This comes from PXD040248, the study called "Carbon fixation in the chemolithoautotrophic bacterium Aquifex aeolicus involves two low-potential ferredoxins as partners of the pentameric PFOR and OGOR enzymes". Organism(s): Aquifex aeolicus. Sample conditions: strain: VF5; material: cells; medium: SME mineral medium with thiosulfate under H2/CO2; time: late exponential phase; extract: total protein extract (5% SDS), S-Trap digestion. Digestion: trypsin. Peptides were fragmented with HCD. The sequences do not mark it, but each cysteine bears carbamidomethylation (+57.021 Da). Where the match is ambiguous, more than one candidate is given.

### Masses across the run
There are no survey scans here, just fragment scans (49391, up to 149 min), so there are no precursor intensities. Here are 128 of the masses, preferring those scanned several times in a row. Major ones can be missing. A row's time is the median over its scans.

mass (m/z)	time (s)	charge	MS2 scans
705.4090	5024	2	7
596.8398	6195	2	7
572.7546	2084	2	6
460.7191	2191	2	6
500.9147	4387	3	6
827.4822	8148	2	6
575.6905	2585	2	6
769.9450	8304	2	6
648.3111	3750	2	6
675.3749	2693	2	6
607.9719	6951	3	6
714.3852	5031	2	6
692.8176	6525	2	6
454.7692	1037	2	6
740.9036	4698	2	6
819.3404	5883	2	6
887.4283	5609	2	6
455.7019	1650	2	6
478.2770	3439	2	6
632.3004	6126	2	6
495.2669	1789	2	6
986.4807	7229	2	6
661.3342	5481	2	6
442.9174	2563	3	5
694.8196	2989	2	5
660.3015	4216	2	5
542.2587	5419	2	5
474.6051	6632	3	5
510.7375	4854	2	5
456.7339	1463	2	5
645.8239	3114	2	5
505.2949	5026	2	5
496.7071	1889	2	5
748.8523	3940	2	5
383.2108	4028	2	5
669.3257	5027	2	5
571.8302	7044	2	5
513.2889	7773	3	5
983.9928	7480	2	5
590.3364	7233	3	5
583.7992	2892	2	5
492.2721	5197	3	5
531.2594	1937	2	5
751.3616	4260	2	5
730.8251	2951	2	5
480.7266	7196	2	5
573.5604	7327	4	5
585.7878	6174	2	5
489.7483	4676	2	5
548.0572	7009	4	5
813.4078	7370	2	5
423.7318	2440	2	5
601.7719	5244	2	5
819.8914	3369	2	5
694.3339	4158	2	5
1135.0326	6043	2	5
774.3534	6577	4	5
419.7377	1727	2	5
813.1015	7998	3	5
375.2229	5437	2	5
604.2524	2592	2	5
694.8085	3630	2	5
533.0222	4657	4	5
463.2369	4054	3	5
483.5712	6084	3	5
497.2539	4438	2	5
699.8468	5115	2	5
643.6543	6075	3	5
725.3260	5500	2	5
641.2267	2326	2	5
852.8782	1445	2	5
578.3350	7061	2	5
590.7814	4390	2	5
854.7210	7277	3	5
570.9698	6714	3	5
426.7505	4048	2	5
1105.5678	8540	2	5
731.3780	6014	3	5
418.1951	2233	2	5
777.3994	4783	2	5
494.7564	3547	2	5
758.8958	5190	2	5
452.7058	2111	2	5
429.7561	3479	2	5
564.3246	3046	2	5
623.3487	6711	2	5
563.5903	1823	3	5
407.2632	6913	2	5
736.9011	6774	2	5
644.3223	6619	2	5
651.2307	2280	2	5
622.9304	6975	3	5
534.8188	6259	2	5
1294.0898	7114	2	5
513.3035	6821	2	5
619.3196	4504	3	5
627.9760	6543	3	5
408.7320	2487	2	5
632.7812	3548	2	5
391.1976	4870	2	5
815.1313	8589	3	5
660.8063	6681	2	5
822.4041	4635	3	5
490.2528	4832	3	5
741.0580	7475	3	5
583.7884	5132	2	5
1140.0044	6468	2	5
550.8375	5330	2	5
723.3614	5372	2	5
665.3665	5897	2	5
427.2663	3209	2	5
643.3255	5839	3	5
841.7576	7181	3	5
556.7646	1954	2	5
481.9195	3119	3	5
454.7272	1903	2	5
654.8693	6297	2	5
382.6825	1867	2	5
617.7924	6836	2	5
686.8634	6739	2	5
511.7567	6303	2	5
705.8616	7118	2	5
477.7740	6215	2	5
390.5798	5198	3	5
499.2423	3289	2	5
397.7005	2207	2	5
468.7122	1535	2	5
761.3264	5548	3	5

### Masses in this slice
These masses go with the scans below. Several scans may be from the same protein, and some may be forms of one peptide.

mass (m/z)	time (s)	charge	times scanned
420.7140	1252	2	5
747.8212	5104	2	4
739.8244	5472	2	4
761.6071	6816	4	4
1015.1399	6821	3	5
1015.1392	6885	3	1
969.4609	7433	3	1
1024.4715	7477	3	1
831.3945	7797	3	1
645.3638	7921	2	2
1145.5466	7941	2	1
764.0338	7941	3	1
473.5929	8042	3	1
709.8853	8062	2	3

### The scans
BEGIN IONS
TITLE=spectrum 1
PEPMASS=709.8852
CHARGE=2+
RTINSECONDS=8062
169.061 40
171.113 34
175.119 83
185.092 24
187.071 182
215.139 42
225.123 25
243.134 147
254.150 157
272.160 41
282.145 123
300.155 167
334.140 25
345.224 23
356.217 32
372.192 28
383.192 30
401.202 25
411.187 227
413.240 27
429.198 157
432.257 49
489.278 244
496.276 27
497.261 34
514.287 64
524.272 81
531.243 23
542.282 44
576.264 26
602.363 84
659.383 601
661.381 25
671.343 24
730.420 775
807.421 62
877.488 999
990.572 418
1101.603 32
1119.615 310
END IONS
Fragment ions:
  169.06 b2-H2O+
  171.11 GI internal
  175.12 y1+
  187.07 b2+
  215.14 IE-CO internal
  225.12 IE-H2O internal
  243.13 IE internal
  272.16 a3+
  282.15 b3-H2O+
  300.16 b3+
  345.22 y3+
  356.22 IEL internal
  401.20 a4+
  411.19 b4-H2O+
  413.24 GIEL internal
  429.20 b4+
  432.26 y4+
  489.28 y5+
  514.29 a5+
  524.27 b5-H2O+
  542.28 b5+
  602.36 y6+
  659.38 y7+
  671.34 b6-H2O+
  730.42 y8+
  877.49 y9+
  990.57 y10+
  1101.60 y11-H2O+
  1119.62 y11+
First choice: EGIELFAGLGSAVR (prob. 99%)

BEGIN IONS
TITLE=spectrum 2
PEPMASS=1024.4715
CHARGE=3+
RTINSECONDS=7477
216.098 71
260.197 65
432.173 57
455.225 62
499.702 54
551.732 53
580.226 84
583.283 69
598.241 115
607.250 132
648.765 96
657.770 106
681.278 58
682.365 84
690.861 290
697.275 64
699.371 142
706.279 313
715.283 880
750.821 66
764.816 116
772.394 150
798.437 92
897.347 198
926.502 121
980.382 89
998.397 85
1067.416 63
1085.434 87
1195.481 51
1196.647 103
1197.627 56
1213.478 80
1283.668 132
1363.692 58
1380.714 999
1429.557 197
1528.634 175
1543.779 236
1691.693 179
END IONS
Fragment ions:
  216.10 NT internal
  260.20 y2+
  432.17 NTTD internal
  455.23 PSGNV internal
  499.70 b8++
  580.23 b4+
  583.28 PSGNVQ internal
  598.24 b10-H2O++
  607.25 b10++
  648.77 b11-H2O++
  657.77 b11++
  681.28 b5+
  690.86 y12++
  699.37 y5+
  706.28 b12-H2O++
  715.28 b12++
  764.82 b13++
  772.39 y13++
  798.44 y6+
  897.35 b7+
  926.50 y7+
  980.38 b8-H2O+
  998.40 b8+
  1067.42 b9-H2O+
  1085.43 b9+
  1195.48 b10-H2O+
  1213.48 b10+
  1283.67 y11+
  1363.69 y12-NH3+
  1380.71 y12+
  1429.56 b12+
  1528.63 b13+
  1543.78 y13+
  1691.69 b14+
First choice: [Formyl]-HYHNTTDTSQTDVYPSGNVQVFYELK (prob. 85%)

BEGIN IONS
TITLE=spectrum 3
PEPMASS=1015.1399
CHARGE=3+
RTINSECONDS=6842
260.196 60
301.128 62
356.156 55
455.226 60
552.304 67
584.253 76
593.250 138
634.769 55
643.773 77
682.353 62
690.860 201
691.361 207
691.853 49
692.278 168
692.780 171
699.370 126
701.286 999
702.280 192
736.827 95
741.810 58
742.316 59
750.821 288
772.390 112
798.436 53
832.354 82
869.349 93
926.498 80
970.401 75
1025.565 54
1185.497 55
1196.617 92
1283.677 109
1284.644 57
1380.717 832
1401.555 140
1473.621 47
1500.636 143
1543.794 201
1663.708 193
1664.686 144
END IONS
Relative to scan 2, the neutral mass is about 27.99 Da lighter. Shared peaks include scan 2's y5+, y6+, y7+, y11+, y12+, y12++, y13+ and y13++. Moved by the same mass, divided by the ion's charge: scan 2's b7+ to 869.35, b8+ to 970.40, b10+ to 1185.50, b10++ to 593.25, b11++ to 643.77.
Fragment ions:
  260.20 y2+
  301.13 b2+
  356.16 PSGN internal
  455.23 PSGNV internal
  552.30 y4+
  584.25 b10-H2O++
  593.25 b10++
  634.77 b11-H2O++
  643.77 b11++
  682.35 y5-NH3+
  690.86 y12++
  691.36 y12++ 13C
  692.28 b12-H2O++
  692.78 b12-NH3++
  699.37 y5+
  701.29 b12++
  741.81 b13-H2O++
  742.32 b13-NH3++
  750.82 b13++
  772.39 y13++
  798.44 y6+
  832.35 b14++
  869.35 b7+
  926.50 y7+
  970.40 b8+
  1025.57 y8+
  1185.50 b10+
  1196.62 y10+
  1283.68 y11+
  1380.72 y12+
  1401.56 b12+
  1500.64 b13+
  1543.79 y13+
  1663.71 b14+
First choice: HYHNTTDTSQTDVYPSGNVQVFYELK (prob. 99%)

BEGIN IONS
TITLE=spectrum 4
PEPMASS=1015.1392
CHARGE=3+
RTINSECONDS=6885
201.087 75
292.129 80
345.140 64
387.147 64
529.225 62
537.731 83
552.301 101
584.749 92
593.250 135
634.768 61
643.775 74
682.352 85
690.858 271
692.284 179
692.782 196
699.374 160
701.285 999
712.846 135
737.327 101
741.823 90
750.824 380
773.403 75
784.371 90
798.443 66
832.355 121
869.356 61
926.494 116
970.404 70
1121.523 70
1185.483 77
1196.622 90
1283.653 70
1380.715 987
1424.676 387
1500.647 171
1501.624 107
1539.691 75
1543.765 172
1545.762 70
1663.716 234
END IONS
The same precursor as scan 3. Recurring here: that scan's y5+, y6+, y7+, y10+, y11+, y12+, y12++ and y13+.
Fragment ions:
  345.14 QTD internal
  529.23 b9++
  552.30 y4+
  593.25 b10++
  634.77 b11-H2O++
  643.78 b11++
  682.35 y5-NH3+
  690.86 y12++
  692.28 b12-H2O++
  692.78 b12-NH3++
  699.37 y5+
  701.29 b12++
  741.82 b13-H2O++
  750.82 b13++
  798.44 y6+
  832.36 b14++
  869.36 b7+
  926.49 y7+
  970.40 b8+
  1185.48 b10+
  1196.62 y10+
  1283.65 y11+
  1380.72 y12+
  1500.65 b13+
  1543.77 y13+
  1663.72 b14+
First choice: HYHNTTDTSQTDVYPSGNVQVFYELK (prob. 99%)

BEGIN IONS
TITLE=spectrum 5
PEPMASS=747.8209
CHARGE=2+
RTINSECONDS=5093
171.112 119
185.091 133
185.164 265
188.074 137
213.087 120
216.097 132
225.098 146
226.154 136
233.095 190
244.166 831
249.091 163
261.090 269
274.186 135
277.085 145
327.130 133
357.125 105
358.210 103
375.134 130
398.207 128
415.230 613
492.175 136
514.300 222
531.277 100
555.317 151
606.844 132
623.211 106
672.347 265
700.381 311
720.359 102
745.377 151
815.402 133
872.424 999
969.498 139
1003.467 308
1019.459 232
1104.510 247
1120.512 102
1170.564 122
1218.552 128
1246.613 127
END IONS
Fragment ions:
  213.09 b2-CH4SO+
  216.10 NT internal
  226.15 y2-H2O+
  233.10 TM internal
  244.17 y2+
  249.09 a2+
  277.09 b2+
  327.13 b3-CH4SO+
  358.21 y3+
  398.21 y4-NH3+
  415.23 y4+
  492.18 b4+
  514.30 y5+
  623.21 b5+
  700.38 y6+
  815.40 y7+
  872.42 y8+
  1003.47 y9+
  1104.51 y10+
  1218.55 y11+
First choice: M[Oxidation]ENTMGDWVGNPK (prob. 55%) or MENTM[Oxidation]GDWVGNPK (prob. 40%)

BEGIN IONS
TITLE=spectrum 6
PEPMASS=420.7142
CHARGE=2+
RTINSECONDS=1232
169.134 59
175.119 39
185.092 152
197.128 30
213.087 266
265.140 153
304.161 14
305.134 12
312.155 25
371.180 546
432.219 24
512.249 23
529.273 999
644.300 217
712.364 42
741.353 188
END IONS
Fragment ions:
  169.13 a2+
  175.12 y1+
  185.09 PD-CO internal
  197.13 b2+
  213.09 PD internal
  265.14 y4++
  304.16 y2+
  312.16 b3+
  371.18 y6++
  432.22 y3+
  512.25 y4-NH3+
  529.27 y4+
  644.30 y5+
  741.35 y6+
First choice: VPDPQER (prob. 99%)

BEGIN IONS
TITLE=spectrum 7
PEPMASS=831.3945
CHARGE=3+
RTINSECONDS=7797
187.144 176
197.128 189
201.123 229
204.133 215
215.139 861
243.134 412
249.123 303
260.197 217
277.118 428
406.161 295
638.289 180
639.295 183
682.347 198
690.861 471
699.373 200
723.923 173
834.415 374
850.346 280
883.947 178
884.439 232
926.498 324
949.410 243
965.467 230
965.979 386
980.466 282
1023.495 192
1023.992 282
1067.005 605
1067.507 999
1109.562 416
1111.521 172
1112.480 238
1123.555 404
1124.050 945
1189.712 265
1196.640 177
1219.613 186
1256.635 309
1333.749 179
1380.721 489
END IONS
Relative to scan 4, this peptide measures about 551.23 Da lighter. The peaks in common include that scan's y5+, y7+, y10+, y12+ and y12++. Moved by the same mass: that scan's b13+ to 949.41 (b9+ here), b14+ to 1112.48 (b10+ here).
Fragment ions:
  260.20 y2+
  682.35 y5-NH3+
  690.86 y12++
  699.37 y5+
  850.35 b8+
  926.50 y7+
  949.41 b9+
  1112.48 b10+
  1196.64 y10+
  1380.72 y12+
First choice: TTDTSQTDVYPSGNVQVFYELK (prob. 90%)

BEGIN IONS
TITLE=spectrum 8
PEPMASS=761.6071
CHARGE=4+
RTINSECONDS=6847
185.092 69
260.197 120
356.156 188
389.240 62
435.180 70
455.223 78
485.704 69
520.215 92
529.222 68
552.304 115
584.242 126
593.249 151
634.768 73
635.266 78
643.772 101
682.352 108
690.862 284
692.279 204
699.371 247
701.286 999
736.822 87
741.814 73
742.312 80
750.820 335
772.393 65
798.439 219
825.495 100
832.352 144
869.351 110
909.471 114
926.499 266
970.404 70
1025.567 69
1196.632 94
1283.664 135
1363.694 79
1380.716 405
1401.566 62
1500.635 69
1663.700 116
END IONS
The same neutral mass as scan 3, at another charge and at about the same time. Recurring here: that scan's y6+, y7+, y8+, y10+, y11+, y12+, y12++ and y13++.
Fragment ions:
  185.09 PS internal
  260.20 y2+
  356.16 PSGN internal
  389.24 y3+
  435.18 b7++
  455.22 PSGNV internal
  485.70 b8++
  520.22 b9-H2O++
  529.22 b9++
  552.30 y4+
  584.24 b10-H2O++
  593.25 b10++
  634.77 b11-H2O++
  635.27 b5-H2O+
  643.77 b11++
  690.86 y12++
  692.28 b12-H2O++
  699.37 y5+
  701.29 b12++
  741.81 b13-H2O++
  742.31 b13-NH3++
  750.82 b13++
  772.39 y13++
  798.44 y6+
  832.35 b14++
  869.35 b7+
  909.47 y7-NH3+
  926.50 y7+
  970.40 b8+
  1025.57 y8+
  1196.63 y10+
  1283.66 y11+
  1363.69 y12-NH3+
  1380.72 y12+
  1401.57 b12+
  1500.64 b13+
  1663.70 b14+
First choice: HYHNTTDTSQTDVYPSGNVQVFYELK (prob. 99%)

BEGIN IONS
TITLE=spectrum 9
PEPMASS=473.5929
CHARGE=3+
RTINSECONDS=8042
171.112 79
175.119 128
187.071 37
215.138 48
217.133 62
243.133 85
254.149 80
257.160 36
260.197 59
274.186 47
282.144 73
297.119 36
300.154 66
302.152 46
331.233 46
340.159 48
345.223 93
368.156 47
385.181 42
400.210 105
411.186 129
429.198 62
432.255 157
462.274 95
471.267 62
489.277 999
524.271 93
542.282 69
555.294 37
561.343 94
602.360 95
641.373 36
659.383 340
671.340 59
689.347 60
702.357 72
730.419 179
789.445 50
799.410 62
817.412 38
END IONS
The same neutral mass as scan 1, in a different charge state and at about the same time. Shared peaks include scan 1's b5+, y1+, y3+, y4+, y5+, y6+, y7+ and y8+.
Fragment ions:
  171.11 GI internal
  175.12 y1+
  187.07 b2+
  215.14 IE-CO internal
  243.13 IE internal
  257.16 y2-NH3+
  274.19 y2+
  282.14 b3-H2O+
  300.15 b3+
  345.22 y3+
  411.19 b4-H2O+
  429.20 b4+
  432.26 y4+
  471.27 y5-H2O+
  489.28 y5+
  524.27 b5-H2O+
  542.28 b5+
  602.36 y6+
  641.37 y7-H2O+
  659.38 y7+
  671.34 b6-H2O+
  689.35 b6+
  730.42 y8+
  817.41 b8+
First choice: EGIELFAGLGSAVR (prob. 99%)

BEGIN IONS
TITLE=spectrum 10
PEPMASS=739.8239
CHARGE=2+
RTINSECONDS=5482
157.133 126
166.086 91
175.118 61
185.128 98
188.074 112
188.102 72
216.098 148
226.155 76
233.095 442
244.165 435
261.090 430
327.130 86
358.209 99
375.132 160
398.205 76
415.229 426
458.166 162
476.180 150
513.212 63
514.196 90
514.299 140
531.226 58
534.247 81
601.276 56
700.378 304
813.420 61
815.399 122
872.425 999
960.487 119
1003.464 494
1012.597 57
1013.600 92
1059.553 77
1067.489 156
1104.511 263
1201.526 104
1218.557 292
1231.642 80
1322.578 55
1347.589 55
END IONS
Fragment ions:
  188.10 NT-CO internal
  216.10 NT internal
  226.16 y2-H2O+
  233.10 a2+
  244.17 y2+
  261.09 b2+
  358.21 y3+
  375.13 b3+
  398.21 y4-NH3+
  415.23 y4+
  458.17 b4-H2O+
  476.18 b4+
  514.30 y5+
  700.38 y6+
  815.40 y7+
  872.43 y8+
  1003.46 y9+
  1104.51 y10+
  1201.53 y11-NH3+
  1218.56 y11+
  1347.59 y12+
First choice: MENTMGDWVGNPK (prob. 99%)

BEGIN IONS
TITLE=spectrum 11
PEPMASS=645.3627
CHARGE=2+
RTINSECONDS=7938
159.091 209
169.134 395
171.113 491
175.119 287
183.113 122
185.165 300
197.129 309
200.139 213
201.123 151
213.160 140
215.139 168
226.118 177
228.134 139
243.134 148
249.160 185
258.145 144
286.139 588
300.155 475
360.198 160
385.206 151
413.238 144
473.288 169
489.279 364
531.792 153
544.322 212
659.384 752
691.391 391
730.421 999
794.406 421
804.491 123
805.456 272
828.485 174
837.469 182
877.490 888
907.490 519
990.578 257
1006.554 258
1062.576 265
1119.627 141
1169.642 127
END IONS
Relative to scan 1, the neutral mass is about 129.05 Da lighter. Shared peaks include scan 1's y1+, y5+, y7+, y8+, y9+ and y10+. Moved by the same mass: scan 1's b3+ to 171.11 (b2+ here), b4+ to 300.16 (b3+ here), b5+ to 413.24 (b4+ here).
Fragment ions:
  171.11 b2+
  175.12 y1+
  215.14 IE-CO internal
  228.13 GLG internal
  243.13 IE internal
  258.15 LGS internal
  300.16 b3+
  413.24 b4+
  489.28 y5+
  659.38 y7+
  730.42 y8+
  877.49 y9+
  990.58 y10+
First choice: GIELFAGLGSAVR (prob. 99%)

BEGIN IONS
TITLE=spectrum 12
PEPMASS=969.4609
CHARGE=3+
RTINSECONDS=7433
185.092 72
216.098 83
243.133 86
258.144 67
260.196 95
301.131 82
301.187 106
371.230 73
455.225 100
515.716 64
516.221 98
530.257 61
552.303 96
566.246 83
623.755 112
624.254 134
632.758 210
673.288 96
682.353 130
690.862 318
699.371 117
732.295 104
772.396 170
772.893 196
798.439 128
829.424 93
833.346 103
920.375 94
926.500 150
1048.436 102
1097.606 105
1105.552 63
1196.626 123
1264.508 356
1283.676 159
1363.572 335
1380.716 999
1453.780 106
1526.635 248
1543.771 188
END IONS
Relative to scan 4, the neutral mass is about 137.03 Da lighter. Shared peaks include scan 4's y4+, y5+, y6+, y7+, y10+, y12+, y12++ and y13+. Moved by the same mass, divided by the ion's charge: scan 4's b10+ to 1048.44 (b9+ here), b12++ to 632.76 (b11++ here).
Fragment ions:
  185.09 PS internal
  216.10 NT internal
  243.13 EL internal
  260.20 y2+
  301.13 b2+
  371.23 y3-H2O+
  455.23 PSGNV internal
  515.72 b9-H2O++
  516.22 b4+
  552.30 y4+
  623.76 b11-H2O++
  624.25 b11-H2O++ 13C
  632.76 b11++
  673.29 b12-H2O++
  690.86 y12++
  699.37 y5+
  732.30 b6+
  772.40 y13++
  772.89 y13++ 13C
  798.44 y6+
  833.35 b7+
  920.38 b8+
  926.50 y7+
  1048.44 b9+
  1196.63 y10+
  1264.51 b11+
  1363.57 b12+
  1380.72 y12+
  1526.64 b13+
  1543.77 y13+
First choice: YHNTTDTSQTDVYPSGNVQVFYELK (prob. 90%)

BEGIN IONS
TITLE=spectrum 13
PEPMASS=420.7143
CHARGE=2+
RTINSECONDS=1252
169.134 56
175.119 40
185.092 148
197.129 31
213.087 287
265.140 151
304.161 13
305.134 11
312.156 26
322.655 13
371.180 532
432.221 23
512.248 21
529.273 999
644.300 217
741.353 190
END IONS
Same precursor as scan 6 and at about the same time. The peaks in common include scan 6's y1+, y2+, y3+, y4+, y4++, y5+, y6+ and y6++.
Fragment ions:
  169.13 a2+
  175.12 y1+
  185.09 PD-CO internal
  197.13 b2+
  213.09 PD internal
  265.14 y4++
  304.16 y2+
  312.16 b3+
  322.66 y5++
  371.18 y6++
  432.22 y3+
  512.25 y4-NH3+
  529.27 y4+
  644.30 y5+
  741.35 y6+
First choice: VPDPQER (prob. 99%)

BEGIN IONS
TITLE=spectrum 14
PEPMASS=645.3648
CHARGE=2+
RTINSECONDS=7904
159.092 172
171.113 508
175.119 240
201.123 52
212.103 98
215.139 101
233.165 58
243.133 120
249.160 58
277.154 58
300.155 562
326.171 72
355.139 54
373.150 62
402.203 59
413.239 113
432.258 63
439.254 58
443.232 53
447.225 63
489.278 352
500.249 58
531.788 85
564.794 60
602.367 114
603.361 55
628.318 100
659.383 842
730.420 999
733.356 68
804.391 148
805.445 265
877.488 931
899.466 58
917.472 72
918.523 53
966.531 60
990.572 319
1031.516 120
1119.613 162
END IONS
The same precursor as scan 11. Shared peaks include that scan's b3+, b4+, y1+, y5+, y7+, y8+, y9+ and y10+.
Fragment ions:
  171.11 b2+
  175.12 y1+
  215.14 IE-CO internal
  243.13 IE internal
  300.16 b3+
  413.24 b4+
  432.26 y4+
  489.28 y5+
  602.37 y6+
  659.38 y7+
  730.42 y8+
  877.49 y9+
  990.57 y10+
  1119.61 y11+
First choice: GIELFAGLGSAVR (prob. 99%)

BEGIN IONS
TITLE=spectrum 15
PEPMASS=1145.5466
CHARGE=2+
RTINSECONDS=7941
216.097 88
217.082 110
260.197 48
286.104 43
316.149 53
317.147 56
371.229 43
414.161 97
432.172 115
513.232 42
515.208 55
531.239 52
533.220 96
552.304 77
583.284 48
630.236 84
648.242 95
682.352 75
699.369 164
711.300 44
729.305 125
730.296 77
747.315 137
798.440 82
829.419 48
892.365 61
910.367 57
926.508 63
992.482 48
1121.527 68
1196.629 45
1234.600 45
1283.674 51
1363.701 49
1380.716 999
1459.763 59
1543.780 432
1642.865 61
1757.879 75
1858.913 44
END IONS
Compared with scan 7, this peptide measures about 202.08 Da lighter. Shared peaks include that scan's y2+, y5+, y7+, y10+ and y12+. Shifted by that mass: scan 7's b9+ to 747.32 (b7+ here).
Fragment ions:
  216.10 SQ internal
  217.08 b2+
  260.20 y2+
  286.10 b3-H2O+
  316.15 TDV internal
  317.15 TSQ internal
  371.23 y3-H2O+
  414.16 b4-H2O+
  432.17 b4+
  515.21 b5-H2O+
  533.22 b5+
  552.30 y4+
  583.28 PSGNVQ internal
  630.24 b6-H2O+
  648.24 b6+
  682.35 y5-NH3+
  699.37 y5+
  729.31 b7-H2O+
  730.30 b7-NH3+
  747.32 b7+
  798.44 y6+
  892.37 b8-H2O+
  910.37 b8+
  926.51 y7+
  1196.63 y10+
  1283.67 y11+
  1363.70 y12-NH3+
  1380.72 y12+
  1543.78 y13+
  1642.87 y14+
  1757.88 y15+
  1858.91 y16+
First choice: DTSQTDVYPSGNVQVFYELK (prob. 99%)

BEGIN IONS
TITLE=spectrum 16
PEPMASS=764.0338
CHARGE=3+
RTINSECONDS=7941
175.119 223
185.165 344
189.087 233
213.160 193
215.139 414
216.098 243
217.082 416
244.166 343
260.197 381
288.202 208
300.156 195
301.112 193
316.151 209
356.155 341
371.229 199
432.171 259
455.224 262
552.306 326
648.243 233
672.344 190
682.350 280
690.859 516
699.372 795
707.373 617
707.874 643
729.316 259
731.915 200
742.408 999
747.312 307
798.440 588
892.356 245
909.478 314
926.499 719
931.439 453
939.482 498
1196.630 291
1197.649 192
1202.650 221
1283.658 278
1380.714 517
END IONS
Same neutral mass as scan 15, in a different charge state and at about the same time. Shared peaks include scan 15's y2+, y4+, y5+, y6+, y7+, y10+, y11+ and y12+.
Fragment ions:
  189.09 a2+
  216.10 SQ internal
  217.08 b2+
  260.20 y2+
  316.15 TDV internal
  356.16 PSGN internal
  371.23 y3-H2O+
  432.17 b4+
  455.22 PSGNV internal
  552.31 y4+
  648.24 b6+
  682.35 y5-NH3+
  690.86 y12++
  699.37 y5+
  747.31 b7+
  798.44 y6+
  909.48 y7-NH3+
  926.50 y7+
  1196.63 y10+
  1283.66 y11+
  1380.71 y12+
First choice: DTSQTDVYPSGNVQVFYELK (prob. 99%)

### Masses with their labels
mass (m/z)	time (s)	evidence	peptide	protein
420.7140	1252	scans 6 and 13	VPDPQER	oprC
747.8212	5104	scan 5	M[Oxidation]ENTMGDWVGNPK (site uncertain)	oprC
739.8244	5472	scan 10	MENTMGDWVGNPK	oprC
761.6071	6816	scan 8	HYHNTTDTSQTDVYPSGNVQVFYELK	oprC
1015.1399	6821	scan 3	HYHNTTDTSQTDVYPSGNVQVFYELK	oprC
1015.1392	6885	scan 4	HYHNTTDTSQTDVYPSGNVQVFYELK	oprC
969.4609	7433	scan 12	YHNTTDTSQTDVYPSGNVQVFYELK	oprC
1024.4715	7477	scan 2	[Formyl]-HYHNTTDTSQTDVYPSGNVQVFYELK	oprC
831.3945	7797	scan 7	TTDTSQTDVYPSGNVQVFYELK	oprC
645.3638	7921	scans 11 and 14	GIELFAGLGSAVR	oprC
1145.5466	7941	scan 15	DTSQTDVYPSGNVQVFYELK	oprC
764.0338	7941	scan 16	DTSQTDVYPSGNVQVFYELK	oprC
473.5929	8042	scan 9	EGIELFAGLGSAVR	oprC
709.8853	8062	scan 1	EGIELFAGLGSAVR	oprC

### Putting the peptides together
- Scans 1, 2, 3, 4, 5, 6, 7, 8, 9, 10, 11, 12, 13, 14, 15 and 16: 8 peptides of Outer membrane protein c (oprC, O66812). These scans cover residues 399-445 and 455-467 of its 680 residues.